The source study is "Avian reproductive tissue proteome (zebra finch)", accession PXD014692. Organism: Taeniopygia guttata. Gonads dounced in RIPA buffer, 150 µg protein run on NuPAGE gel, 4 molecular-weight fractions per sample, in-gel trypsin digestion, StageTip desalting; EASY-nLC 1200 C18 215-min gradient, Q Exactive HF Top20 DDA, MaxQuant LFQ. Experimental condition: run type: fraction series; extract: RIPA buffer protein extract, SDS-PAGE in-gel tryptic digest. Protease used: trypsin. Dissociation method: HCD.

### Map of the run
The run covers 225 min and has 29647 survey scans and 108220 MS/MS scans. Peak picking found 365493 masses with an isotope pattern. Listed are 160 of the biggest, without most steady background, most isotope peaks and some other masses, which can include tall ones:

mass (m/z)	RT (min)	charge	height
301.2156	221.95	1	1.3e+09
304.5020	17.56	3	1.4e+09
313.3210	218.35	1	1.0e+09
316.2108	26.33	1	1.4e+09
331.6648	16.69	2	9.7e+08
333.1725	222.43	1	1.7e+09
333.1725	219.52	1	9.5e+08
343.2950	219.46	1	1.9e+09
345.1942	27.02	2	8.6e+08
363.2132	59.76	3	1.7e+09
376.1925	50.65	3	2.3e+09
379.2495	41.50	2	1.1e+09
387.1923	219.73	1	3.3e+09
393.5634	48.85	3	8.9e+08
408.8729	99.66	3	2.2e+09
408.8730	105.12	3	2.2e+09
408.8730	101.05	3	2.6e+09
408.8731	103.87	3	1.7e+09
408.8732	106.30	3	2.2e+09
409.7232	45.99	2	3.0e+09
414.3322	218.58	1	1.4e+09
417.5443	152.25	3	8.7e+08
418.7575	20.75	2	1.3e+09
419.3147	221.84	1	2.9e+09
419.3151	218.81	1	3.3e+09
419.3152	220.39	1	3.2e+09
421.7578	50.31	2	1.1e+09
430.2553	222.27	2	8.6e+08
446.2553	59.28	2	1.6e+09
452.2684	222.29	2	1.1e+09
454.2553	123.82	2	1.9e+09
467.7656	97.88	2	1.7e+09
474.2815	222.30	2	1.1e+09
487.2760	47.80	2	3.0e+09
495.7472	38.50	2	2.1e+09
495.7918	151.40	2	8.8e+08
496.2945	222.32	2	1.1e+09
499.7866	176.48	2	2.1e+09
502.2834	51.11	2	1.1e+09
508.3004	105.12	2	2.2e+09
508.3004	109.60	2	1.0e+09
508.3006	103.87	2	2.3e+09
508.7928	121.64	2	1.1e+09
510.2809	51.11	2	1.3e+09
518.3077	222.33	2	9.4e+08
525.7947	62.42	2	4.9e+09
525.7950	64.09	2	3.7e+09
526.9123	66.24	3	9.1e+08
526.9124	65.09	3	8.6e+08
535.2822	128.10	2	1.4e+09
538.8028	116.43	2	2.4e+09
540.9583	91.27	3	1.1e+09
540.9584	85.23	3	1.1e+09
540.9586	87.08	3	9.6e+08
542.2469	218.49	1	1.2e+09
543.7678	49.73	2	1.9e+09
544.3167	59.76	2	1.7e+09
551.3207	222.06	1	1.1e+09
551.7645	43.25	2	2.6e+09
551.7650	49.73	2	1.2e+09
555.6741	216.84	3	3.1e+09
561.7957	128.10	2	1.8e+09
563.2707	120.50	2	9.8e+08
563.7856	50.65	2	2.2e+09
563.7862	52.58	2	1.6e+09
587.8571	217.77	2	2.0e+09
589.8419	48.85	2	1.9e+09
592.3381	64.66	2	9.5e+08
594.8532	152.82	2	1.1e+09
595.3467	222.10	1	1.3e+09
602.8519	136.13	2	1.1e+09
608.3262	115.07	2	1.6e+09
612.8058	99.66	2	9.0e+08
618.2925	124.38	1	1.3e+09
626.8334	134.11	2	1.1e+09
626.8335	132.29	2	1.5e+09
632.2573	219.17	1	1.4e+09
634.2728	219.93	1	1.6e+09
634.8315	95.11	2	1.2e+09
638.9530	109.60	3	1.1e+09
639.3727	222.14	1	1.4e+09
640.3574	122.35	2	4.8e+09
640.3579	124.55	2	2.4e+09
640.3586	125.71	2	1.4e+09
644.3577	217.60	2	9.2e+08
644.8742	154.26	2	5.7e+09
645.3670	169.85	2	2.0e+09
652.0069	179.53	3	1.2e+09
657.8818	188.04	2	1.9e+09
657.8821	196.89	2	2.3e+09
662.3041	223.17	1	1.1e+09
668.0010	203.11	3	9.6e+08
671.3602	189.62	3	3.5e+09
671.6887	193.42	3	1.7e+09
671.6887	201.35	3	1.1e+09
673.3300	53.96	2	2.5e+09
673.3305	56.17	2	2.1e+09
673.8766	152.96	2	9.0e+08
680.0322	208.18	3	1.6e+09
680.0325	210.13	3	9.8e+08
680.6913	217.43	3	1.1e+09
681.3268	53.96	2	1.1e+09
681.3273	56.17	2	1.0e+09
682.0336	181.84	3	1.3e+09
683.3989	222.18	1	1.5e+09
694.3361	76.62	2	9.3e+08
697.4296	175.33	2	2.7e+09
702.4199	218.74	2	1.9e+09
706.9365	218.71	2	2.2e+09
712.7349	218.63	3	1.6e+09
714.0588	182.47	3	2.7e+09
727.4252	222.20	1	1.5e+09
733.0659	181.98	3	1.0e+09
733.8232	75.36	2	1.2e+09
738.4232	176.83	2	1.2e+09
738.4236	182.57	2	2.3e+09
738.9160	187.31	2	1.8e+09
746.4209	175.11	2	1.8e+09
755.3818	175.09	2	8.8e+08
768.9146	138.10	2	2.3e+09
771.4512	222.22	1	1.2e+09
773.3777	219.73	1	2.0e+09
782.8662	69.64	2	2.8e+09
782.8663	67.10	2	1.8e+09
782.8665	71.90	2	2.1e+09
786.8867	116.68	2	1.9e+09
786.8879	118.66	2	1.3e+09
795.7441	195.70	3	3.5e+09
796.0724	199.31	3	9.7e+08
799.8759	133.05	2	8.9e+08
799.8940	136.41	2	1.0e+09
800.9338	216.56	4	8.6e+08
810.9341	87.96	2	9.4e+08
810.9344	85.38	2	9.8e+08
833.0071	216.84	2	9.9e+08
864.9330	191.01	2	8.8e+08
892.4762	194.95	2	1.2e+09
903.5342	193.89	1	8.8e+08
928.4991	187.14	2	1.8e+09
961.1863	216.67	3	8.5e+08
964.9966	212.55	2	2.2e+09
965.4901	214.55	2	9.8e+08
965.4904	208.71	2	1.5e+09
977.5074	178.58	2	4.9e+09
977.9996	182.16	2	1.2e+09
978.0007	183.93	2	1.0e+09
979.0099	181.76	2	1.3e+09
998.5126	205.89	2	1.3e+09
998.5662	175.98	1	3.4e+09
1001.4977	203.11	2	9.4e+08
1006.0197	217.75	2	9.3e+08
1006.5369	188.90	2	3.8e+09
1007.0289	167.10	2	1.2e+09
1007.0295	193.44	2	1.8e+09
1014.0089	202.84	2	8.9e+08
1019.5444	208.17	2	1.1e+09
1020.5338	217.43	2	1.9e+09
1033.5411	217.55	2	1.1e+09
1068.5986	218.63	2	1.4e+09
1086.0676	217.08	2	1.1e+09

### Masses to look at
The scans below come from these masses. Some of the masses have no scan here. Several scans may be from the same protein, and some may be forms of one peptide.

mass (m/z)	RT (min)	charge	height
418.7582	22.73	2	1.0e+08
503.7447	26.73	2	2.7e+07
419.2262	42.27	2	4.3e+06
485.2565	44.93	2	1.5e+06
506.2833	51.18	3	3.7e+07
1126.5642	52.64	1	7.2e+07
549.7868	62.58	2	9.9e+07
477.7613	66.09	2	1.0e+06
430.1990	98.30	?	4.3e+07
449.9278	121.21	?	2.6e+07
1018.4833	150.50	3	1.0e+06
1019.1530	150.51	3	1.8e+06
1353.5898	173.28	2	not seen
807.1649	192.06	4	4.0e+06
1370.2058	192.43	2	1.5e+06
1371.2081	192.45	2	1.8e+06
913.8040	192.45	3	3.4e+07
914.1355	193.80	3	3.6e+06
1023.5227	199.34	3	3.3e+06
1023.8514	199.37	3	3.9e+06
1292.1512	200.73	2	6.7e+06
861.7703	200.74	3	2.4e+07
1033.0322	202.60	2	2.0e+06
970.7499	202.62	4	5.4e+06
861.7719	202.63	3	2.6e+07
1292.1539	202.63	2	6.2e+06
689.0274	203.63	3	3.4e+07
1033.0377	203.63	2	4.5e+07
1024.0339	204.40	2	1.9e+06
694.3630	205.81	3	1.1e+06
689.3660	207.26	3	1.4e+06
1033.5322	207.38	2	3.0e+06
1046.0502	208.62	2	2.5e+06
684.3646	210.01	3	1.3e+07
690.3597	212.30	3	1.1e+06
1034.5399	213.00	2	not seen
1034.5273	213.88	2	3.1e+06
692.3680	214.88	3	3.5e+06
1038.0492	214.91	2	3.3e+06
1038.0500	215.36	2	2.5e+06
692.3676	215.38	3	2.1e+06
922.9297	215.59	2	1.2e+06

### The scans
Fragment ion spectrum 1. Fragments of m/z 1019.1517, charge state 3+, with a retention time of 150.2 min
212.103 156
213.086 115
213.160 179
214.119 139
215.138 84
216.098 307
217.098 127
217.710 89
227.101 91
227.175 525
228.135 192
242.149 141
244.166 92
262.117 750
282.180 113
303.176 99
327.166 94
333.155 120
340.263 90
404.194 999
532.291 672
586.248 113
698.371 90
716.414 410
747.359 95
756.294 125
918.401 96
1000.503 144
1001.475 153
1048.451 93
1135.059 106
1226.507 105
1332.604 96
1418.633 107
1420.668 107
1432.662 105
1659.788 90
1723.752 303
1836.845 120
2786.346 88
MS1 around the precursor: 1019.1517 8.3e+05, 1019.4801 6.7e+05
Call: FNANEDVQISVISAM[+15.9949]NEEC[+57.0215]AVAIKPC[+57.0215]K via the M+2 peak
Probability correct: 0.85
Protein: Eukaryotic translation initiation factor 5A (EIF5A2, A0A674GCF2)
Assigned peaks:
internal-VI 213.160
internal-VQ 228.135
internal-QI 242.149
b2 262.117
b3 333.155
y3 404.194
y4 532.291
y6 716.414
b8 918.401
y15 1723.752
y16 1836.845

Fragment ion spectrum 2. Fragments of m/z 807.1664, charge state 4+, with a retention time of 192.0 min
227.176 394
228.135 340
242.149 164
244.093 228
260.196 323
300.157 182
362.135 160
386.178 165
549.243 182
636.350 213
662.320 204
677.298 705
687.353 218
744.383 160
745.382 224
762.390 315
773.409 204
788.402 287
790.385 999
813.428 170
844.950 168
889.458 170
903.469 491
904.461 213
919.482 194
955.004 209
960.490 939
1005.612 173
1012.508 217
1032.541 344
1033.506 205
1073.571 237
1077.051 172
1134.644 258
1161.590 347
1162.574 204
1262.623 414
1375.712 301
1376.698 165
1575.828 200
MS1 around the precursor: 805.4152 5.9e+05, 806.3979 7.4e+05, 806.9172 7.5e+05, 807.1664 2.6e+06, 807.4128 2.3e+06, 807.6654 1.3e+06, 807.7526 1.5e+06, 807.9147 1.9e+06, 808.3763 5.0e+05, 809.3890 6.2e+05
Call: RNDYQLIGIQDGYLSLLTESGEVREDLK via the M+1 peak
Probability correct: 0.98
Protein: Eukaryotic translation initiation factor 5A (EIF5A2, A0A674GCF2)
Assigned peaks:
internal-LI 227.176
internal-QL 242.149
internal-QD 244.093
y2 260.196
b3 386.178
b4 549.243
b5 677.298
b12++ 687.353
a6 762.390
y14++ 788.402
b6 790.385
y15++ 844.950
b7 903.469
y17++ 955.004
b8 960.490
y18++ 1012.508
y9 1032.541
b9 1073.571
y10 1161.590
y11 1262.623
y12 1375.712
y14 1575.828

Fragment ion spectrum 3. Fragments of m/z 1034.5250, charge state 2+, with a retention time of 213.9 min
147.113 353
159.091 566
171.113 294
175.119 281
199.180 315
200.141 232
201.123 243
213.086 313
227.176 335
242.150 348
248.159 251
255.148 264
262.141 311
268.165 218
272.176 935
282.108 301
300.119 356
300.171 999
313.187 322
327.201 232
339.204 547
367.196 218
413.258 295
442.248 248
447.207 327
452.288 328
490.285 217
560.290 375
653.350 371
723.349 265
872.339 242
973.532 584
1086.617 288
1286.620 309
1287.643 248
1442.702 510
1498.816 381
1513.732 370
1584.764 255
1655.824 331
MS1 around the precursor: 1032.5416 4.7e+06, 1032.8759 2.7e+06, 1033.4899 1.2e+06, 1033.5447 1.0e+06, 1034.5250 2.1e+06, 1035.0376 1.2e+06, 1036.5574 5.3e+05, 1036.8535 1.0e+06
Call: WLLAAAGVEFEEVYLETK
Probability correct: 0.90
Protein: glutathione transferase (LOC100218258, H0ZRL7)
Assigned peaks:
y1 147.113
immonium W 159.091
internal-LL-CO 199.180
internal-LL 227.176
y2 248.159
a2 272.176
b2 300.171
internal-LAAA 327.201
b3 413.258
y4 490.285
y5 653.350
y10 1286.620
y12 1442.702
y13 1513.732
y14 1584.764
y15 1655.824

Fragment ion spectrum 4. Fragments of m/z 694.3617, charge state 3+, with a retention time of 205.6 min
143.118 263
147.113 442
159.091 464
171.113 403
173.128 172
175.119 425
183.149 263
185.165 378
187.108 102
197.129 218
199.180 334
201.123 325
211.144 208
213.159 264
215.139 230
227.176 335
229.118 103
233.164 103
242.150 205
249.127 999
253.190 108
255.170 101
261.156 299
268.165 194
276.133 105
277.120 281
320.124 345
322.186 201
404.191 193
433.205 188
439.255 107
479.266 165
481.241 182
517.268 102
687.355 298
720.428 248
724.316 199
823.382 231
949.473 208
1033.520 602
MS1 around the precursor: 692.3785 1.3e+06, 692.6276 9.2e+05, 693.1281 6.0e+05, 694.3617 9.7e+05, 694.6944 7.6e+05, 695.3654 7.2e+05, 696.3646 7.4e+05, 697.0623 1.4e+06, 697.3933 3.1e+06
Call: DGFLLFQQVPLVEIDGM[+31.9898]K
Probability correct: 0.35
Protein: glutathione transferase (LOC100218258, H0ZRL7), if the peptide is right
Assigned peaks:
y1 147.113
b3 320.124
internal-FQQ 404.191
b4 433.205
internal-PLVE 439.255
y9++ 517.268
y6 724.316
y7 823.382
b8 949.473
y9 1033.520

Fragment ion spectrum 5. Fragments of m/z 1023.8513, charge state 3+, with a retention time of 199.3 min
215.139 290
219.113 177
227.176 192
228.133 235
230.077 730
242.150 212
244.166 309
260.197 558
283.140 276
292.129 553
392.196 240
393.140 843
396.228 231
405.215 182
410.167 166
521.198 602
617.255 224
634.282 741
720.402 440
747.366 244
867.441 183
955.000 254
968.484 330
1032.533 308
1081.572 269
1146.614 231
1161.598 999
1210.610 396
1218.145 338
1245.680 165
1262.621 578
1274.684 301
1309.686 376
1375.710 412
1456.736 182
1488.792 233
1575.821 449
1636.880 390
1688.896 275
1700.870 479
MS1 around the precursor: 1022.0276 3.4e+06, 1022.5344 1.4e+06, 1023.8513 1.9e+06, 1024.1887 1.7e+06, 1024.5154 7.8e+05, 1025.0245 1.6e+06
Call: NDYQLIGIQDGYLSLLTESGEVREDLK via the M+1 peak
Probability correct: 0.99
Protein: Eukaryotic translation initiation factor 5A (EIF5A2, A0A674GCF2)
Assigned peaks:
internal-LT 215.139
internal-LI 227.176
b2 230.077
internal-QL 242.150
y2 260.197
internal-YQ 292.129
b3 393.140
internal-YQL 405.215
b4 521.198
b5-NH3 617.255
b5 634.282
b6 747.366
y17++ 955.000
y9 1032.533
y21++ 1161.598
y22++ 1218.145
y11 1262.621
y23++ 1274.684
y12 1375.710
y13 1488.792
y14 1575.821
y15 1688.896

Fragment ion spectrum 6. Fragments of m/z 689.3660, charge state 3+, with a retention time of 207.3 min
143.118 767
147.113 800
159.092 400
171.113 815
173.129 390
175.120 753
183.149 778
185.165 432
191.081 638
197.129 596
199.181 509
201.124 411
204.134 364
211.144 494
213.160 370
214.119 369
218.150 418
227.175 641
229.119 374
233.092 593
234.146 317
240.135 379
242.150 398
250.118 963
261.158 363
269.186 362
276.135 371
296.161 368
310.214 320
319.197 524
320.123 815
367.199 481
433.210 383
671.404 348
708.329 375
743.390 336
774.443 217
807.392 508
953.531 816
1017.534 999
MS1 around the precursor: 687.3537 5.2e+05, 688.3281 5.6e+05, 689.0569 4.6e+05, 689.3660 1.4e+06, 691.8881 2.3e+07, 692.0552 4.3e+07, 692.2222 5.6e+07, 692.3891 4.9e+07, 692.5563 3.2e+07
Call: DGFLLFQQVPLVEIDGM[+15.9949]K via the M+1 peak
Probability correct: 0.80
Protein: glutathione transferase (LOC100218258, H0ZRL7), if the peptide is right
Assigned peaks:
y1 147.113
b3 320.123
b4 433.210
y6 708.329
y7-CH4SO 743.390
y7 807.392
y9-CH4SO 953.531
y9 1017.534

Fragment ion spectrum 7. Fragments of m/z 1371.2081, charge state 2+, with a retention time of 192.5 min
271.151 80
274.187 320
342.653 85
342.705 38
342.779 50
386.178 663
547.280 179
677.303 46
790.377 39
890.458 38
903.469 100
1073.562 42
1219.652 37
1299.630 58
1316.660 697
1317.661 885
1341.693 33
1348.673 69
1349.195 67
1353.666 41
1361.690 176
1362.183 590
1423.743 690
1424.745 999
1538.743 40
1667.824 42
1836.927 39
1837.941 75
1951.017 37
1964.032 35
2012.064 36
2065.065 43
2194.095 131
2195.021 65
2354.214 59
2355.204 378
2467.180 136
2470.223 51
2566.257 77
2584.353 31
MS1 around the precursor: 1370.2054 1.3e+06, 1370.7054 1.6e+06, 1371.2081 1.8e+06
Call: RNDYQLIGIQ[+0.9840]DGYLSLLTESGEVR via the M+1 peak
Probability correct: 0.90
Protein: Eukaryotic translation initiation factor 5A (EIF5A2, A0A674GCF2)
Assigned peaks:
b2 271.151
y2 274.187
b3 386.178
y5 547.280
b5 677.303
b6 790.377
y8 890.458
b7 903.469
b9 1073.562
b11-H2O 1299.630
b11 1317.661
precursor-H2O++ 1361.690
precursor-NH3++ 1362.183
y13 1423.743
y13 isotope 1424.745
y14 1538.743
y15 1667.824
y17 1837.941
y18 1951.017
b17 1964.032
b18 2065.065
b19 2194.095
y21 2355.204
b22 2467.180
y22 2470.223
b23 2566.257

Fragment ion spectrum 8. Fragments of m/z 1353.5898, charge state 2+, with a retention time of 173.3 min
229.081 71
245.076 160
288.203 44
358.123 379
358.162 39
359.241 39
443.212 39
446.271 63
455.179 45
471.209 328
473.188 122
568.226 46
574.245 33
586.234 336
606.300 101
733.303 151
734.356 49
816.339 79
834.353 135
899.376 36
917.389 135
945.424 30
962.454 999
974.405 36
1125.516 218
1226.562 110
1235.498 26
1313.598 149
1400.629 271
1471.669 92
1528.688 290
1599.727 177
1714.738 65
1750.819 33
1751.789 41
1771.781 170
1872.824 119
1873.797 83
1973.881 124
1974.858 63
Call: [+42.0106]-ADELDFTTGDAGASSTYPMQC[+57.0215]SALR
Probability correct: 0.99
Protein: Eukaryotic translation initiation factor 5A (EIF5A2, A0A674GCF2)
Assigned peaks:
b2 229.081
internal-DE 245.076
y2 288.203
b3 358.123
internal-DEL 358.162
y3 359.241
a4 443.212
y4 446.271
b4 471.209
internal-DELD 473.188
b5-H2O 568.226
b5 586.234
y5 606.300
b6 733.303
y6 734.356
b7-H2O 816.339
b7 834.353
b8-H2O 917.389
y8-NH3 945.424
y8 962.454
b9-H2O 974.405
y9 1125.516
y10 1226.562
b12 1235.498
y11 1313.598
y12 1400.629
y13 1471.669
y14 1528.688
y15 1599.727
y16 1714.738
y17 1771.781
y18 1872.824
y19 1973.881

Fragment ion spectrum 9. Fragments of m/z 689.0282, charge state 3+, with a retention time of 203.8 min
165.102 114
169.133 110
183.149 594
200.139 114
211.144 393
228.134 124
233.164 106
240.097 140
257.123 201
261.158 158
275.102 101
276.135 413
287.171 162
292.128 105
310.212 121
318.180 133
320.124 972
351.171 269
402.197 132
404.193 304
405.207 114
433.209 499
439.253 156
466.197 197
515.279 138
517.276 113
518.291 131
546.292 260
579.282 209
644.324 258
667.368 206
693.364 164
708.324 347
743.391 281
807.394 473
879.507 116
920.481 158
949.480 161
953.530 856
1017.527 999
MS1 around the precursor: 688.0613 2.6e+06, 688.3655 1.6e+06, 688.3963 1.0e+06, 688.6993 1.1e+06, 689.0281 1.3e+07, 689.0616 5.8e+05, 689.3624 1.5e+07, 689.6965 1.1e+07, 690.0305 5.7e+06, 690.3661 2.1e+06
Call: DGFLLFQQVPLVEIDGM[+15.9949]K
Probability correct: 0.99
Protein: glutathione transferase (LOC100218258, H0ZRL7)
Assigned peaks:
internal-PL-CO 183.149
internal-QV-CO 200.139
internal-PL 211.144
internal-QV 228.134
internal-FL-CO 233.164
internal-QQ 257.123
internal-FL 261.158
internal-FQ 276.135
y3-CH4SO 287.171
a3 292.128
internal-VPL 310.212
internal-GFL 318.180
b3 320.124
y3 351.171
y4-CH4SO 402.197
internal-FQQ 404.193
b4 433.209
internal-PLVE 439.253
y4 466.197
y5-CH4SO 515.279
internal-LFQQ 517.276
b5 546.292
y5 579.282
y6-CH4SO 644.324
internal-PLVEID 667.368
b6 693.364
y6 708.324
y7-CH4SO 743.391
y7 807.394
y8 920.481
b8 949.480
y9-CH4SO 953.530
y9 1017.527

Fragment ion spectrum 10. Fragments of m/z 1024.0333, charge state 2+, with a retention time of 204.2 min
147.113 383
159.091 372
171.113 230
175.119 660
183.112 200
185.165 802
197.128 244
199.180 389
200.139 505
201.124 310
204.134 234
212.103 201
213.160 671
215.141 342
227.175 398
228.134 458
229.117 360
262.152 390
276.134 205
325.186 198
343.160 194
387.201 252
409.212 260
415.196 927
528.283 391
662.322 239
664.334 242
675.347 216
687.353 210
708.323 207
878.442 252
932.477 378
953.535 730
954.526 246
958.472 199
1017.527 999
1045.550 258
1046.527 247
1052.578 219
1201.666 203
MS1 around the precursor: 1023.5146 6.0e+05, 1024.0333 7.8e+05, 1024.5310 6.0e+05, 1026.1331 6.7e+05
Call: D[-18.0106]GFLLFQQVPLVEIDGM[+15.9949]K
Probability correct: 0.35
Protein: glutathione transferase (LOC100218258, H0ZRL7), if the peptide is right
Assigned peaks:
y1 147.113
internal-QVP 325.186
a4 387.201
b4 415.196
b5 528.283
b6 675.347
y6 708.323
y9-CH4SO 953.535
y9 1017.527

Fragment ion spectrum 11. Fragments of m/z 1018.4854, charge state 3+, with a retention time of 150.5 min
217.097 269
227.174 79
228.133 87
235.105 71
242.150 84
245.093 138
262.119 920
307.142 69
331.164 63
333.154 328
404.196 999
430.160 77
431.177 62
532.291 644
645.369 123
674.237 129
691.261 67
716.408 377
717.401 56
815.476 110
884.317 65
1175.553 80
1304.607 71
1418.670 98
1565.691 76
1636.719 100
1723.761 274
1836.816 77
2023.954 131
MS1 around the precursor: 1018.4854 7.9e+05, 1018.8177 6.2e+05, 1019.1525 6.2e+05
Call: FNANEDVQISVISAM[+15.9949]NEEC[+57.0215]AVAIKPC[+57.0215]K
Probability correct: 0.99
Protein: Eukaryotic translation initiation factor 5A (EIF5A2, A0A674GCF2)
Assigned peaks:
internal-VQ 228.133
internal-QI 242.150
b2-NH3 245.093
b2 262.119
y2 307.142
b3 333.154
y3 404.196
y4 532.291
y5 645.369
b6-NH3 674.237
b6 691.261
y6 716.408
y7 815.476
y11 1304.607
y12 1418.670
y13 1565.691
y14 1636.719
y15 1723.761

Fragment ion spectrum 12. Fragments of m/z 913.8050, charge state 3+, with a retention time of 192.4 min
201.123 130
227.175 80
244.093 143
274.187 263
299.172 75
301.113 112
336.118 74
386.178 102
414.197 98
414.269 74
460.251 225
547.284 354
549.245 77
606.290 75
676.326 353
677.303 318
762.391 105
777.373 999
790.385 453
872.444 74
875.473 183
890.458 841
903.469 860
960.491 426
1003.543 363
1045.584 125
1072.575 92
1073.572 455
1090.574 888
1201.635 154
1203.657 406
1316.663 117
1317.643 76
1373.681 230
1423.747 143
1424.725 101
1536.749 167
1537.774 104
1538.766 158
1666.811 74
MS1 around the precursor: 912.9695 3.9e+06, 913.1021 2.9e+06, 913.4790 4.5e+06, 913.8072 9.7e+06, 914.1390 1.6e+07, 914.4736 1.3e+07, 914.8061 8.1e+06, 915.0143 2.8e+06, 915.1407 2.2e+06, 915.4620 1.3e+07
Call: RNDYQLIGIQDGYLSLLTESGEVR
Probability correct: 0.99
Protein: Eukaryotic translation initiation factor 5A (EIF5A2, A0A674GCF2)
Assigned peaks:
internal-LS 201.123
internal-LI 227.175
internal-QD 244.093
y2 274.187
internal-GIQ 299.172
internal-QDG 301.113
internal-DGY 336.118
b3 386.178
internal-GIQD 414.197
y4 460.251
y5 547.284
b4 549.245
y6 676.326
b5 677.303
a6 762.391
y7 777.373
b6 790.385
y8-H2O 872.444
a7 875.473
y8 890.458
b7 903.469
b8 960.491
y9 1003.543
a9 1045.584
b9 1073.572
y10 1090.574
b10 1201.635
y11 1203.657
b11 1316.663
b12 1373.681
y13 1423.747
b13 1536.749
y14 1538.766

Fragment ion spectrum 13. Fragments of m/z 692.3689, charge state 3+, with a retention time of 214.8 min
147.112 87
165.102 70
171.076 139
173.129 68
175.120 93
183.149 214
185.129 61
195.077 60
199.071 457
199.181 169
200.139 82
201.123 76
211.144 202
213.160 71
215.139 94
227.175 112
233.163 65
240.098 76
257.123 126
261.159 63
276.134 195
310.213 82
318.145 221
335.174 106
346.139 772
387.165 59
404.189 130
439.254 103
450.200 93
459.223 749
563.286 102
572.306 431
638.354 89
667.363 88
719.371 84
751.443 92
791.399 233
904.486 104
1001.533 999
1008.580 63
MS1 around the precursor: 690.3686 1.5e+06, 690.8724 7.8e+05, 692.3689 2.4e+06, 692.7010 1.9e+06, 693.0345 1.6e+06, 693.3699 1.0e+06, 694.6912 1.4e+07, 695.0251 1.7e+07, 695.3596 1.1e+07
Call: [+26.0157]-DGFLLFQQVPLVEIDGMK
Probability correct: 0.90
Protein: glutathione transferase (LOC100218258, H0ZRL7)
Assigned peaks:
y1 147.112
a2 171.076
internal-PL-CO 183.149
b2 199.071
internal-LL-CO 199.181
internal-PL 211.144
internal-LV 213.160
internal-LL 227.175
internal-FL-CO 233.163
internal-QQ 257.123
internal-FL 261.159
internal-FQ 276.134
internal-VPL 310.213
a3 318.145
y3 335.174
b3 346.139
internal-PLVE 439.254
y4 450.200
b4 459.223
y5 563.286
b5 572.306
internal-PLVEID 667.363
b6 719.371
y7 791.399
y8 904.486
y9 1001.533

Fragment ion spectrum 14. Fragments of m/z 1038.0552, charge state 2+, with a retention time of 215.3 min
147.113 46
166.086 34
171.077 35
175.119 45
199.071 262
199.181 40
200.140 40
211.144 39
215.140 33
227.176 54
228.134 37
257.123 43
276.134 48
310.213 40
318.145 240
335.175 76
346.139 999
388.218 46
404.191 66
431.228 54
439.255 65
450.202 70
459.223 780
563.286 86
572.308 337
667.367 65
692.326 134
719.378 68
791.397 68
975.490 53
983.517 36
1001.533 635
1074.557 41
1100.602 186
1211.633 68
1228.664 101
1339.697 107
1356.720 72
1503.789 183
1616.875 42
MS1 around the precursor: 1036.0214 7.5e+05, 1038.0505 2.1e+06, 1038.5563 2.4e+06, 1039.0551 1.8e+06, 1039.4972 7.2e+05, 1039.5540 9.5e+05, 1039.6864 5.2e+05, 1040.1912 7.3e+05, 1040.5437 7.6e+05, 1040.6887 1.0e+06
Same neutral mass as scan 13, at another charge. The peaks in common include that scan's b5, b6, y1, y3, y4, y5, y7 and y9.
Call: [+26.0157]-DGFLLFQQVPLVEIDGMK
Probability correct: 0.90
Protein: glutathione transferase (LOC100218258, H0ZRL7)
Assigned peaks:
y1 147.113
a2 171.077
b2 199.071
internal-LL-CO 199.181
internal-QV-CO 200.140
internal-PL 211.144
internal-LL 227.176
internal-QV 228.134
internal-QQ 257.123
internal-FQ 276.134
internal-VPL 310.213
a3 318.145
y3 335.175
b3 346.139
internal-FQQ 404.191
a4 431.228
internal-PLVE 439.255
y4 450.202
b4 459.223
y5 563.286
b5 572.308
internal-PLVEID 667.367
y6 692.326
b6 719.378
y7 791.397
b8 975.490
y9-H2O 983.517
y9 1001.533
b9 1074.557
y10 1100.602
y11-NH3 1211.633
y11 1228.664
y12-NH3 1339.697
y12 1356.720
y13 1503.789
y14 1616.875

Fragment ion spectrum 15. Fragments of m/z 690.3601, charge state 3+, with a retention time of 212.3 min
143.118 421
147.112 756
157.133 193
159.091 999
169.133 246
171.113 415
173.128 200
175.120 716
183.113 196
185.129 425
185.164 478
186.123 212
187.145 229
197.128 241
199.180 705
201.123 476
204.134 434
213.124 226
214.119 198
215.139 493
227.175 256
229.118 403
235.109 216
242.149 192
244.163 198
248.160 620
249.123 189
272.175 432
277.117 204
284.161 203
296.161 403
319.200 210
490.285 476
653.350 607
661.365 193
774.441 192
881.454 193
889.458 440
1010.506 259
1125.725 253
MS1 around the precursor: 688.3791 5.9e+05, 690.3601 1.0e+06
Call: WLLAAAGVEFEEVYLETK via the M+1 peak
Probability correct: 0.90
Protein: glutathione transferase (LOC100218258, H0ZRL7)
Assigned peaks:
y1 147.112
immonium W 159.091
internal-AAA 214.119
y2 248.160
a2 272.175
y4 490.285
y5 653.350
y7 881.454
y8 1010.506

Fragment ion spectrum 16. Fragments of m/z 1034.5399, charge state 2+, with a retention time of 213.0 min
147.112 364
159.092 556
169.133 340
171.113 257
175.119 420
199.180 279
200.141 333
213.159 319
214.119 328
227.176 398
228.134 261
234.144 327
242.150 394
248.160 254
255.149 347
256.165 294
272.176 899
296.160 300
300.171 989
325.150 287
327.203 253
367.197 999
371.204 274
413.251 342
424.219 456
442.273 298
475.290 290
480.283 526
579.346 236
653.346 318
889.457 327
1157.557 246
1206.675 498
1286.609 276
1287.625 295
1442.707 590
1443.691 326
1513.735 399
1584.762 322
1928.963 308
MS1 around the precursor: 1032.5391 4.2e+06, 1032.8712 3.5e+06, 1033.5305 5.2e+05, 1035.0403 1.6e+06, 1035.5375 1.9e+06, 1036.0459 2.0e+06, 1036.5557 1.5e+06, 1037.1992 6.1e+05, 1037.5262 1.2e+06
The same precursor as scan 3. The peaks in common include scan 3's b3, y1, y2, y5, y10, y12, y13 and y14.
Call: WLLAAAGVEFEEVYLETK
Probability correct: 0.99
Protein: glutathione transferase (LOC100218258, H0ZRL7)
Assigned peaks:
y1 147.112
immonium W 159.092
internal-AAA 214.119
internal-AGV 228.134
y2 248.160
internal-LAA 256.165
a2 272.176
b2 300.171
internal-LAAA 327.203
b3 413.251
y5 653.346
y9 1157.557
y10 1286.609
y12 1442.707
y13 1513.735
y14 1584.762

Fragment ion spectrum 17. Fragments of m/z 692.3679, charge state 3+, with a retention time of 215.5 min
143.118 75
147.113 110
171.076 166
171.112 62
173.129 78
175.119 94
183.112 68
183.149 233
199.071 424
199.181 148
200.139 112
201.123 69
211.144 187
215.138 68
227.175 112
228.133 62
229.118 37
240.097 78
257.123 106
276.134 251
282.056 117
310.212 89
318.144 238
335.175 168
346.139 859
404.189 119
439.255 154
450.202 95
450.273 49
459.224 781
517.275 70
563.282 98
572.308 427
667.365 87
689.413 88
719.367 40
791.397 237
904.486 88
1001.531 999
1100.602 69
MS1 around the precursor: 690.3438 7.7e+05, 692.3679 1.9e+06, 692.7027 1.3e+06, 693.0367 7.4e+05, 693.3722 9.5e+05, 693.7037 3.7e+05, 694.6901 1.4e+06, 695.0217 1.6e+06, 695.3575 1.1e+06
The same precursor as scan 13. The peaks in common include scan 13's b5, y1, y3, y4, y5, y7, y8 and y9.
Call: [+26.0157]-DGFLLFQQVPLVEIDGMK
Probability correct: 0.90
Protein: glutathione transferase (LOC100218258, H0ZRL7)
Assigned peaks:
y1 147.113
a2 171.076
internal-PL-CO 183.149
b2 199.071
internal-LL-CO 199.181
internal-QV-CO 200.139
internal-VE-CO 201.123
internal-PL 211.144
internal-LL 227.175
internal-QV 228.133
internal-VE 229.118
internal-QQ 257.123
internal-FQ 276.134
internal-VPL 310.212
a3 318.144
y3 335.175
b3 346.139
internal-FQQ 404.189
internal-PLVE 439.255
y4 450.202
b4 459.224
internal-LFQQ 517.275
y5 563.282
b5 572.308
internal-PLVEID 667.365
y7 791.397
y8 904.486
y9 1001.531
y10 1100.602

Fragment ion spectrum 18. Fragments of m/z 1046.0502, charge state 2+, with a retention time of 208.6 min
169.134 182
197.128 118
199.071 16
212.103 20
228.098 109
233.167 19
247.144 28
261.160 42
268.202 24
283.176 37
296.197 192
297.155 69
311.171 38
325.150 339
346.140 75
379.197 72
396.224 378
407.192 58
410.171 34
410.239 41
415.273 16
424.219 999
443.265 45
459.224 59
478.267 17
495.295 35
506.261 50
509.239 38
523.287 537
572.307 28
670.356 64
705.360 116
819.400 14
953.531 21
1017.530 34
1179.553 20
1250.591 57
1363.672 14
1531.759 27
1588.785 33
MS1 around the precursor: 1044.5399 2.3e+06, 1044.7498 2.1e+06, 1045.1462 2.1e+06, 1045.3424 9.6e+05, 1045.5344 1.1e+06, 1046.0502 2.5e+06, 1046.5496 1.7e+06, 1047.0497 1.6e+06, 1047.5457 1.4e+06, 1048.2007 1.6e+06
Call: unknown

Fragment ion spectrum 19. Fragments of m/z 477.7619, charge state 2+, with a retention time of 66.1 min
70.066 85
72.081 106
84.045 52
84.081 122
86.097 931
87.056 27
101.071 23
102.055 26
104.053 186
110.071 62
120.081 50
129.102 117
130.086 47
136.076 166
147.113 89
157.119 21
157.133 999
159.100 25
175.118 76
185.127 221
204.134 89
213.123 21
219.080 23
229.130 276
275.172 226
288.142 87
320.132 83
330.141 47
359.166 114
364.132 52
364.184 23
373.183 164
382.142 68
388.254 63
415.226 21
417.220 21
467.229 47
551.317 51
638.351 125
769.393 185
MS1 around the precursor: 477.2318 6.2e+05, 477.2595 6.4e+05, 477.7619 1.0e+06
Call: AIMSYIAGK via the M+1 peak
Probability correct: 0.99
Protein: glutathione transferase (LOC100218258, H0ZRL7)
Assigned peaks:
immonium K-NH3 84.081
immonium L/I 86.097
immonium M 104.053
y1-H2O 129.102
y1-NH3 130.086
immonium Y 136.076
y1 147.113
a2 157.133
b2 185.127
y2 204.134
internal-MS 219.080
y3 275.172
internal-MSY-H2O 364.132
internal-SYI 364.184
internal-MSY 382.142
y4 388.254
y5 551.317
y6 638.351
y7 769.393

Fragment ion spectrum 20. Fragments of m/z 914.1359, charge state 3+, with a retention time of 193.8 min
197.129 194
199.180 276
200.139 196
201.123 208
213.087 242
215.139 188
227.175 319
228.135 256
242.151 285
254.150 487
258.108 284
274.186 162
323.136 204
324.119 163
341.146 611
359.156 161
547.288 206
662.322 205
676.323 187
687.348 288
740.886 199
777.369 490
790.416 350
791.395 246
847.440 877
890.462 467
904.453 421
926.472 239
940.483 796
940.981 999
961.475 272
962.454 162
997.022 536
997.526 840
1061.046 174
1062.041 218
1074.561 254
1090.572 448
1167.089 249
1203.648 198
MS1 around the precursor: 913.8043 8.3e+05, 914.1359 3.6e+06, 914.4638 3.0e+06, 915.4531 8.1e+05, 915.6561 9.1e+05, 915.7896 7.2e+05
Call: RN[+0.9840]DYQLIGIQDGYLSLLTESGEVR
Probability correct: 0.50
Other candidates: RNDYQ[+0.9840]LIGIQDGYLSLLTESGEVR - 0.35
Protein: Eukaryotic translation initiation factor 5A (EIF5A2, A0A674GCF2)
Assigned peaks for the leading candidate:
y2 274.186
y5 547.288
y6 676.323
y7 777.369
y8 890.462
b7 904.453
b8 961.475
b9 1074.561
y10 1090.572
y11 1203.648

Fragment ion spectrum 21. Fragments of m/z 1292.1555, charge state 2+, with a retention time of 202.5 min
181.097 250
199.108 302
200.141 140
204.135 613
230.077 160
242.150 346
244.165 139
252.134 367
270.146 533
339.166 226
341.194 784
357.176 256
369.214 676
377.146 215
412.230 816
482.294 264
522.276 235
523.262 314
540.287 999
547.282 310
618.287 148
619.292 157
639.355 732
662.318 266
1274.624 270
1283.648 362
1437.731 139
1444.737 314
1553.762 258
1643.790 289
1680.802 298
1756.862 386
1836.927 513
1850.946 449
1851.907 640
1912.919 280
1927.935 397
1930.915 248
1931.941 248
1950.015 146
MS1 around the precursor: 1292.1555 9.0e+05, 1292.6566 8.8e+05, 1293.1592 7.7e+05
Call: NDYQLIGIQDGYLSLLTESGEVR
Probability correct: 0.60
Protein: Eukaryotic translation initiation factor 5A (EIF5A2, A0A674GCF2), if the peptide is right
Assigned peaks:
b2 230.077
y5 547.282
precursor-NH3++ 1283.648
y17 1836.927
y18 1950.015

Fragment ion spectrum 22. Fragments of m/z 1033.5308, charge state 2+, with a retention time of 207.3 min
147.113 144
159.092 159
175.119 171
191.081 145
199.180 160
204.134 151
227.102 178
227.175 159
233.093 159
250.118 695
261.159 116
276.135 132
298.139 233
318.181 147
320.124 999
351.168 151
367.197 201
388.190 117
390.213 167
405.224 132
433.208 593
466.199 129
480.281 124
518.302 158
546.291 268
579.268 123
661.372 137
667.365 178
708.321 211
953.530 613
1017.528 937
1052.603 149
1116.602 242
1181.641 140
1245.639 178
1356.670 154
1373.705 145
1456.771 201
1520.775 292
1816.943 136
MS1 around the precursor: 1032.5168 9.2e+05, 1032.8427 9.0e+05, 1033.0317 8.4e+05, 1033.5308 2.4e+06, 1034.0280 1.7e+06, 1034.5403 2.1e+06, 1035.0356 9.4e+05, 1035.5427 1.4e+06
Against scan 9, this peptide measures about 0.98 Da heavier. Recurring here: scan 9's b3, b4, b5, y3, y4, y6 and y9.
Call: DGFLLFQQ[+0.9840]VPLVEIDGM[+15.9949]K
Probability correct: 0.98
Protein: glutathione transferase (LOC100218258, H0ZRL7)
Assigned peaks:
y1 147.113
internal-LL-CO 199.180
internal-LL 227.175
internal-FL 261.159
internal-FQ 276.135
internal-GFL 318.181
b3 320.124
y3 351.168
b4 433.208
y4 466.199
b5 546.291
internal-PLVEID 667.365
y6 708.321
y9-CH4SO 953.530
y9 1017.528
y10-CH4SO 1052.603
y10 1116.602
y11-CH4SO 1181.641
y11 1245.639
y12-NH3 1356.670
y12 1373.705
y13-CH4SO 1456.771
y13 1520.775

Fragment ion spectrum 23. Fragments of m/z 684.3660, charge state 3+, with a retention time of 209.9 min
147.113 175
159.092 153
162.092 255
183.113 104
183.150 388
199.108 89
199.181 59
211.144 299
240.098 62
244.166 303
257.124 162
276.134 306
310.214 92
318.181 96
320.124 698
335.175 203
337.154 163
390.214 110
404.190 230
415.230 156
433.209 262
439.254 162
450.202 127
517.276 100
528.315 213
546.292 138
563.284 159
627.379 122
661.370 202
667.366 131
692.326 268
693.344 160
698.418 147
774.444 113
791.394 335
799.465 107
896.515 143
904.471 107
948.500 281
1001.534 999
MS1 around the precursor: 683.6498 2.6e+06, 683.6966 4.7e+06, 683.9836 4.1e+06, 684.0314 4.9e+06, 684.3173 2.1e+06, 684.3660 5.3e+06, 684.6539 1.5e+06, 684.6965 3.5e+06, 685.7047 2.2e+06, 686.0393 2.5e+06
Call: DGFLLFQQVPLVEIDGMK via the M+2 peak
Probability correct: 0.98
Protein: glutathione transferase (LOC100218258, H0ZRL7)
Assigned peaks:
y1 147.113
internal-PL-CO 183.150
internal-PL 211.144
internal-QQ 257.124
internal-FQ 276.134
internal-VPL 310.214
internal-GFL 318.181
b3 320.124
y3 335.175
internal-FQQ 404.190
b4 433.209
internal-PLVE 439.254
y4 450.202
internal-LFQQ 517.276
b5 546.292
y5 563.284
internal-PLVEID 667.366
y6 692.326
y7 791.394
y8 904.471
y9 1001.534

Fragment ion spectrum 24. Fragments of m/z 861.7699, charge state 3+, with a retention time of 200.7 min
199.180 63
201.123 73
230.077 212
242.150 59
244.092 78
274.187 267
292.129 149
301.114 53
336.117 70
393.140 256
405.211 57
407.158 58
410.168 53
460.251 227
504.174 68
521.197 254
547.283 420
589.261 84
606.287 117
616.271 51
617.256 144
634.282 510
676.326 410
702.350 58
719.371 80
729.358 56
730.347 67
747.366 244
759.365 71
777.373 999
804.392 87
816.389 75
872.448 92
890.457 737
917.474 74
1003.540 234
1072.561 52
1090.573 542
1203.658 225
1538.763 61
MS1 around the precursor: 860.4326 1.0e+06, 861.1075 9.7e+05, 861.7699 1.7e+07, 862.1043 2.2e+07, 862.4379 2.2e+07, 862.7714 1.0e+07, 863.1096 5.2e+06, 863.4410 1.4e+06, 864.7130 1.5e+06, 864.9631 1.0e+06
Compared with scan 12, this peptide measures about 156.11 Da lighter. Recurring here: that scan's y5, y6, y7, y8, y9, y10, y11 and y14. Shifted by that mass: that scan's b3 to 230.077 (b2 here), b4 to 393.140 (b3 here), b5 to 521.197 (b4 here), b6 to 634.282 (b5 here), b7 to 747.366 (b6 here).
Call: NDYQLIGIQDGYLSLLTESGEVR
Probability correct: 0.99
Protein: Eukaryotic translation initiation factor 5A (EIF5A2, A0A674GCF2)
Assigned peaks:
internal-LS 201.123
b2 230.077
internal-QL 242.150
internal-QD 244.092
y2 274.187
internal-YQ 292.129
internal-QDG 301.114
internal-DGY 336.117
b3 393.140
internal-YQL 405.211
internal-DYQ 407.158
y4 460.251
b4-NH3 504.174
b4 521.197
y5 547.283
a5 606.287
b5-H2O 616.271
b5-NH3 617.256
b5 634.282
y6 676.326
a6 719.371
b6-H2O 729.358
b6 747.366
y7-H2O 759.365
y7 777.373
b7 804.392
y8-H2O 872.448
y8 890.457
b8 917.474
y9 1003.540
y10-H2O 1072.561
y10 1090.573
y11 1203.658
y14 1538.763

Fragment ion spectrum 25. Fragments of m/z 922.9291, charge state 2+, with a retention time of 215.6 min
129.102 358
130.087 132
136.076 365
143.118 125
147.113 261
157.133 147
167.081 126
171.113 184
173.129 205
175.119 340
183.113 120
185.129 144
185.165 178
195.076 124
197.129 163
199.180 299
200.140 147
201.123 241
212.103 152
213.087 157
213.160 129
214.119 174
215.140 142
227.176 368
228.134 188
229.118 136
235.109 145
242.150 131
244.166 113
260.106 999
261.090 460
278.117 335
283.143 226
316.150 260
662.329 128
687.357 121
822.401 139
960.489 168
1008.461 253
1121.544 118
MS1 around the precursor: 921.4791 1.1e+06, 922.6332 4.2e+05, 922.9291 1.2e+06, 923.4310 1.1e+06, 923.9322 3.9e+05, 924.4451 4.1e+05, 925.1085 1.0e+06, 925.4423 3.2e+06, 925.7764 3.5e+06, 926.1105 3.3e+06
Call: ALIDM[+15.9949]YVEGISDLMQM
Probability correct: 0.85
Protein: glutathione transferase (LOC100218258, H0ZRL7)
Assigned peaks:
immonium Y 136.076
a2 157.133
b2 185.129
y2-H2O 260.106
y2-NH3 261.090
y2 278.117
internal-ISD 316.150
b7 822.401
b9 1008.461
b10 1121.544

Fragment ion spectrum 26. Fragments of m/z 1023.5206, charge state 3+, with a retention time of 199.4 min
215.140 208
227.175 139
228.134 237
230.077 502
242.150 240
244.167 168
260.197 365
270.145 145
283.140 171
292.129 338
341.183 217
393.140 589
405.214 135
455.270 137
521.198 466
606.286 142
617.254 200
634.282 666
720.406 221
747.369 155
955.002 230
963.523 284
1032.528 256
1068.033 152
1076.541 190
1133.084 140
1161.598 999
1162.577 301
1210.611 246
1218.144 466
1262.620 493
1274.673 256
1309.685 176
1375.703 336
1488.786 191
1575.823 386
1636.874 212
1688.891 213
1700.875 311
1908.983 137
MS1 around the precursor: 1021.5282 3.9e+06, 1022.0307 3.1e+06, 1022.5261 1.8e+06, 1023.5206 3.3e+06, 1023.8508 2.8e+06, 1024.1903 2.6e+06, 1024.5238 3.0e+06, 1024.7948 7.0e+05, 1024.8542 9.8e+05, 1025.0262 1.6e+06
Relative to scan 24, this peptide measures about 485.25 Da heavier. Recurring here: scan 24's b2, b3, b4, b5 and b6. Moved by the same mass: scan 24's y5 to 1032.528 (y9 here), y7 to 1262.620 (y11 here), y8 to 1375.703 (y12 here), y9 to 1488.786 (y13 here), y10 to 1575.823 (y14 here).
Call: NDYQLIGIQDGYLSLLTESGEVREDLK
Probability correct: 0.99
Protein: Eukaryotic translation initiation factor 5A (EIF5A2, A0A674GCF2)
Assigned peaks:
internal-LT 215.140
internal-LI 227.175
b2 230.077
internal-QL 242.150
y2 260.197
internal-YQ 292.129
b3 393.140
internal-YQL 405.214
b4 521.198
a5 606.286
b5-NH3 617.254
b5 634.282
b6 747.369
y17++ 955.002
y9 1032.528
y19-NH3++ 1068.033
y19++ 1076.541
y20++ 1133.084
y22++ 1218.144
y11 1262.620
y23++ 1274.673
y12 1375.703
y13 1488.786
y14 1575.823
y15 1688.891
y17 1908.983

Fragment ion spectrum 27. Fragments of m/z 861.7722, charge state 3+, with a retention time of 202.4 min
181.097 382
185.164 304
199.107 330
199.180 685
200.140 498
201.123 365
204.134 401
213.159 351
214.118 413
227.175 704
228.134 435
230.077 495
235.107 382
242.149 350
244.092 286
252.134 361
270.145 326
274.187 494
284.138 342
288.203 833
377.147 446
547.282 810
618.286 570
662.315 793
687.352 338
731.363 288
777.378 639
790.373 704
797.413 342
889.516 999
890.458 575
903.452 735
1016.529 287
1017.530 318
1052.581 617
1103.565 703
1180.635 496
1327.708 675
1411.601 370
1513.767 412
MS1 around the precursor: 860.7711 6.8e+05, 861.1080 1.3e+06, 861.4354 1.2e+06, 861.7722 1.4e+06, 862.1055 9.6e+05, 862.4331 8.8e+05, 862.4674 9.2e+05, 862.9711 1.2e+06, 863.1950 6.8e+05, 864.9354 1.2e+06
The same precursor as scan 24, but 2 min later. The peaks in common include scan 24's b2, y2, y5, y7 and y8.
Call: NDYQLIGIQDGYLSLLTESGEVR
Probability correct: 0.60
Protein: Eukaryotic translation initiation factor 5A (EIF5A2, A0A674GCF2), if the peptide is right
Assigned peaks:
b2 230.077
y2 274.187
y5 547.282
y7 777.378
y8 890.458

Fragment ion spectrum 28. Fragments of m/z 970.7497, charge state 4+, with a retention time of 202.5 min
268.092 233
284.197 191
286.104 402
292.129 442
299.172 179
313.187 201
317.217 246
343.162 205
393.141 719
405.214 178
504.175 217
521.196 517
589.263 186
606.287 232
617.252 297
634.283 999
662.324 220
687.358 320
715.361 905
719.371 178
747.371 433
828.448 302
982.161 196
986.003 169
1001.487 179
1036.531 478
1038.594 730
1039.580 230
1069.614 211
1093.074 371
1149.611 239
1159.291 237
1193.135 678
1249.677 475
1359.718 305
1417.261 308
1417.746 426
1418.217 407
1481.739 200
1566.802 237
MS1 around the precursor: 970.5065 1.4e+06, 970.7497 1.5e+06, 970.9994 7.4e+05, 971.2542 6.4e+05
Call: NDYQLIGIQDGYLSLLTESGEVREDLKLPEGDLGK via the M+2 peak
Probability correct: 0.75
Other candidates: NDYQLIGIQ[+0.9840]DGYLSLLTESGEVREDLKLPEGDLGK via the M+1 peak - 0.15
Protein: Eukaryotic translation initiation factor 5A (EIF5A2, A0A674GCF2)
Assigned peaks for the leading candidate:
internal-LIG 284.197
internal-YQ 292.129
internal-GIQ 299.172
y3 317.217
internal-GDLG 343.162
b3 393.141
internal-YQL 405.214
b4-NH3 504.175
b4 521.196
a5 606.287
b5-NH3 617.252
b5 634.283
y7 715.361
a6 719.371
b6 747.371
y8 828.448
y18++ 986.003
y19++ 1036.531
y10 1069.614
y20++ 1093.074
y21++ 1149.611
y22++ 1193.135
y23++ 1249.677
y25++ 1359.718

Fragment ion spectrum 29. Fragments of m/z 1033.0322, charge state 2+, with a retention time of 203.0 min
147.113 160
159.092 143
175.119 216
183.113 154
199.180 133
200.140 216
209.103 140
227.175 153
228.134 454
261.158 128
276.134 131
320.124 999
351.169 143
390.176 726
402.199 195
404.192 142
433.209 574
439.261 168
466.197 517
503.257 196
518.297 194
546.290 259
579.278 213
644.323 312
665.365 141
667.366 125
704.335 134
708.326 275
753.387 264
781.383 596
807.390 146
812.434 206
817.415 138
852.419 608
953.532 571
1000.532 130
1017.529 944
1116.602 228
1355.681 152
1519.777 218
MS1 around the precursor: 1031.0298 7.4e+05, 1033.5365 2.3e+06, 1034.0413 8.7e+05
The same neutral mass as scan 9, in a different charge state. Shared peaks include scan 9's b4, b5, y3, y4, y5, y6, y7 and y9.
Call: DGFLLFQQVPLVEIDGM[+15.9949]K
Probability correct: 0.99
Protein: glutathione transferase (LOC100218258, H0ZRL7)
Assigned peaks:
y1 147.113
internal-LL-CO 199.180
internal-QV-CO 200.140
internal-LL 227.175
internal-QV 228.134
internal-FL 261.158
internal-FQ 276.134
b3 320.124
y3 351.169
y4-CH4SO 402.199
internal-FQQ 404.192
b4 433.209
y4 466.197
internal-FQQV 503.257
a5 518.297
b5 546.290
y5 579.278
y6-CH4SO 644.323
internal-PLVEID 667.366
y6 708.326
y7 807.390
y9-CH4SO 953.532
y9 1017.529
y10 1116.602
y12-NH3 1355.681
y13 1519.777

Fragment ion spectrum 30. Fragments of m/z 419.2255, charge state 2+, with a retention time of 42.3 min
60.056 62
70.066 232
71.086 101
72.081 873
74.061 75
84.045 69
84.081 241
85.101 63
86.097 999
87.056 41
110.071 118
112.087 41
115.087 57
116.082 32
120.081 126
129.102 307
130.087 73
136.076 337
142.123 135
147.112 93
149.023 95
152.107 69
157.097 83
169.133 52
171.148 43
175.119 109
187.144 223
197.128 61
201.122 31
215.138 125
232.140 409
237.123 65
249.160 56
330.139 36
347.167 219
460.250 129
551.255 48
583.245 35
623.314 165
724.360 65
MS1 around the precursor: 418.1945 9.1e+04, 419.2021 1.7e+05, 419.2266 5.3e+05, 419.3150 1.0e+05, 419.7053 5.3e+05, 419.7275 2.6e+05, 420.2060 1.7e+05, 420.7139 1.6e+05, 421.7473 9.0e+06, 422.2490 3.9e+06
Call: LTYLN[+0.9840]GR
Probability correct: 0.99
Protein: glutathione transferase (LOC100218258, H0ZRL7)
Assigned peaks:
immonium T 74.061
immonium L/I 86.097
immonium R-NH3 112.087
immonium Y 136.076
y1 175.119
a2 187.144
b2-H2O 197.128
b2 215.138
y2 232.140
y3-NH3 330.139
y3 347.167
y4 460.250
y5 623.314
y6 724.360

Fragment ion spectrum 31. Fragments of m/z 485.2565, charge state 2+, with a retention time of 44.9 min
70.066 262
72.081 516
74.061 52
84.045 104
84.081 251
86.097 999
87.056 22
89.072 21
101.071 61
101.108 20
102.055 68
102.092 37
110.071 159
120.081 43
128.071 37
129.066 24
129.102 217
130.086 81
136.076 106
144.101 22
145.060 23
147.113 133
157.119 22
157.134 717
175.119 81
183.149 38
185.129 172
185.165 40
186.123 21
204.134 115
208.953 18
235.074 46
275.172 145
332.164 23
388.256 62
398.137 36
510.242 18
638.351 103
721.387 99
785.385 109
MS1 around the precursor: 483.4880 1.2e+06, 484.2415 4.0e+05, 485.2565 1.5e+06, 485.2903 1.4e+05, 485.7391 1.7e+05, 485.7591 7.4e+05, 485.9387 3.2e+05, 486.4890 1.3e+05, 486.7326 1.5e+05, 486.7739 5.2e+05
Call: AIM[+15.9949]SYIAGK
Probability correct: 0.99
Protein: glutathione transferase (LOC100218258, H0ZRL7)
Assigned peaks:
immonium K-NH3 84.081
immonium L/I 86.097
internal-AG-CO 101.071
immonium K 101.108
internal-AG 129.066
y1-H2O 129.102
y1-NH3 130.086
immonium Y 136.076
y1 147.113
a2 157.134
b2 185.129
y2-H2O 186.123
y2 204.134
internal-M[+15.9949]S 235.074
y3 275.172
b3 332.164
y4 388.256
internal-M[+15.9949]SY 398.137
y6 638.351
y7-CH4SO 721.387
y7 785.385

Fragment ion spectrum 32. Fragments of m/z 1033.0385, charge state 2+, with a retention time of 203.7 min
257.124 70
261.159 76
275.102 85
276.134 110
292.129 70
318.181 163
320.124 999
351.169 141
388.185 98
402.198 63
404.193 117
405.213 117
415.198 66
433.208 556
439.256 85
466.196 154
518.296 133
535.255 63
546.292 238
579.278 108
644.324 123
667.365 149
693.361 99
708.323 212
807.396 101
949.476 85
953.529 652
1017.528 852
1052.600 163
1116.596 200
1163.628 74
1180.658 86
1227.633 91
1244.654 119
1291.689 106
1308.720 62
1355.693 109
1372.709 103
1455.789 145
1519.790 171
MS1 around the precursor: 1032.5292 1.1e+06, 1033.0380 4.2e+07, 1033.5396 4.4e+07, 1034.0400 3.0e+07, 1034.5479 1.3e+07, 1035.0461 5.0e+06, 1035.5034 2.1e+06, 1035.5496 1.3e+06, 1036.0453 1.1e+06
Same neutral mass as scan 9, at another charge and at about the same time. Shared peaks include scan 9's b6, b8, y3, y4, y5, y6, y7 and y9.
Call: DGFLLFQQVPLVEIDGM[+15.9949]K
Probability correct: 0.99
Protein: glutathione transferase (LOC100218258, H0ZRL7)
Assigned peaks:
internal-QQ 257.124
internal-FL 261.159
internal-FQ 276.134
a3 292.129
internal-GFL 318.181
b3 320.124
y3 351.169
y4-CH4SO 402.198
internal-FQQ 404.193
a4 405.213
b4-H2O 415.198
b4 433.208
internal-PLVE 439.256
y4 466.196
a5 518.296
b5 546.292
y5 579.278
y6-CH4SO 644.324
internal-PLVEID 667.365
b6 693.361
y6 708.323
y7 807.396
b8 949.476
y9-CH4SO 953.529
y9 1017.528
y10-CH4SO 1052.600
y10 1116.596
y11-CH4SO 1180.658
y11-NH3 1227.633
y11 1244.654
y12-CH4SO 1308.720
y12-NH3 1355.693
y12 1372.709
y13-CH4SO 1455.789
y13 1519.790

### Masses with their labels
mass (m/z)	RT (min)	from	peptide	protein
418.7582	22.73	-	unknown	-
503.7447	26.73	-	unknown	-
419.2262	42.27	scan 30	LTYLN[+0.9840]GR	glutathione transferase (H0ZRL7)
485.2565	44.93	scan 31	AIM[+15.9949]SYIAGK	glutathione transferase (H0ZRL7)
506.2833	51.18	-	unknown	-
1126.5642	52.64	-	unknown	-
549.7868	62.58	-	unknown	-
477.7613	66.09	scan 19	AIMSYIAGK via the M+1 peak	glutathione transferase (H0ZRL7)
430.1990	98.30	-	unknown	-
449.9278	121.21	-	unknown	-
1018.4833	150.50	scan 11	FNANEDVQISVISAM[+15.9949]NEEC[+57.0215]AVAIKPC[+57.0215]K	EIF5A2
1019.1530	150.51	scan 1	FNANEDVQISVISAM[+15.9949]NEEC[+57.0215]AVAIKPC[+57.0215]K via the M+2 peak	EIF5A2
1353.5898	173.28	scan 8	[+42.0106]-ADELDFTTGDAGASSTYPMQC[+57.0215]SALR	EIF5A2
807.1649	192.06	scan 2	RNDYQLIGIQDGYLSLLTESGEVREDLK via the M+1 peak	EIF5A2
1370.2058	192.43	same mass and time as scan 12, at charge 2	RNDYQLIGIQDGYLSLLTESGEVR	EIF5A2
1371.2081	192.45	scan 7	RNDYQLIGIQ[+0.9840]DGYLSLLTESGEVR via the M+1 peak	EIF5A2
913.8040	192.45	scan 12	RNDYQLIGIQDGYLSLLTESGEVR	EIF5A2
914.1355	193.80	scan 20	RN[+0.9840]DYQLIGIQDGYLSLLTESGEVR (site uncertain)	EIF5A2
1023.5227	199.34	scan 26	NDYQLIGIQDGYLSLLTESGEVREDLK	EIF5A2
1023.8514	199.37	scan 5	NDYQLIGIQDGYLSLLTESGEVREDLK via the M+1 peak	EIF5A2
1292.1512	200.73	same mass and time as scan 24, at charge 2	NDYQLIGIQDGYLSLLTESGEVR	EIF5A2
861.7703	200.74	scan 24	NDYQLIGIQDGYLSLLTESGEVR	EIF5A2
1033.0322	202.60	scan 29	DGFLLFQQVPLVEIDGM[+15.9949]K	glutathione transferase (H0ZRL7)
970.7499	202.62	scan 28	NDYQLIGIQDGYLSLLTESGEVREDLKLPEGDLGK via the M+2 peak (uncertain)	EIF5A2
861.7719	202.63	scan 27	NDYQLIGIQDGYLSLLTESGEVR (uncertain)	EIF5A2, if the peptide is right
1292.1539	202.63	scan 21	NDYQLIGIQDGYLSLLTESGEVR (uncertain)	EIF5A2, if the peptide is right
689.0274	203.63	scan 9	DGFLLFQQVPLVEIDGM[+15.9949]K	glutathione transferase (H0ZRL7)
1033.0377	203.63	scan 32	DGFLLFQQVPLVEIDGM[+15.9949]K	glutathione transferase (H0ZRL7)
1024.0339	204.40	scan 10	D[-18.0106]GFLLFQQVPLVEIDGM[+15.9949]K (only a guess)	glutathione transferase (H0ZRL7), if the peptide is right
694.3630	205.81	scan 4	DGFLLFQQVPLVEIDGM[+31.9898]K (only a guess)	glutathione transferase (H0ZRL7), if the peptide is right
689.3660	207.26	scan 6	DGFLLFQQVPLVEIDGM[+15.9949]K via the M+1 peak (uncertain)	glutathione transferase (H0ZRL7), if the peptide is right
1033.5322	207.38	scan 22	DGFLLFQQ[+0.9840]VPLVEIDGM[+15.9949]K	glutathione transferase (H0ZRL7)
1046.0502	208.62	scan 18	unknown	-
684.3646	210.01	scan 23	DGFLLFQQVPLVEIDGMK via the M+2 peak	glutathione transferase (H0ZRL7)
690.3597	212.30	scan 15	WLLAAAGVEFEEVYLETK via the M+1 peak	glutathione transferase (H0ZRL7)
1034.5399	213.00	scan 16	WLLAAAGVEFEEVYLETK	glutathione transferase (H0ZRL7)
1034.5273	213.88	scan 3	WLLAAAGVEFEEVYLETK	glutathione transferase (H0ZRL7)
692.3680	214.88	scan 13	[+26.0157]-DGFLLFQQVPLVEIDGMK	glutathione transferase (H0ZRL7)
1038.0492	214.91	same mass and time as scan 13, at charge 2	[+26.0157]-DGFLLFQQVPLVEIDGMK	glutathione transferase (H0ZRL7)
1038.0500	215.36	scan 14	[+26.0157]-DGFLLFQQVPLVEIDGMK	glutathione transferase (H0ZRL7)
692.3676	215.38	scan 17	[+26.0157]-DGFLLFQQVPLVEIDGMK	glutathione transferase (H0ZRL7)
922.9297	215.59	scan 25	ALIDM[+15.9949]YVEGISDLMQM	glutathione transferase (H0ZRL7)

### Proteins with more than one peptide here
- Scans 1, 2, 5, 7, 8, 11, 12, 20, 24, 26 and 28: 7 peptides of Eukaryotic translation initiation factor 5A (EIF5A2, A0A674GCF2). These scans cover residues 2-26, 86-121 and 127-153 of its 153 residues. Scans 21 and 27 may belong here too.
- Scans 3, 9, 13, 14, 15, 16, 17, 19, 22, 23, 25, 29, 30, 31 and 32: 5 peptides of glutathione transferase (LOC100218258, H0ZRL7). These scans cover residues 7-13, 21-38, 47-64, 70-78 and 90-105 of its 222 residues. Scans 4, 6 and 10 may belong here too.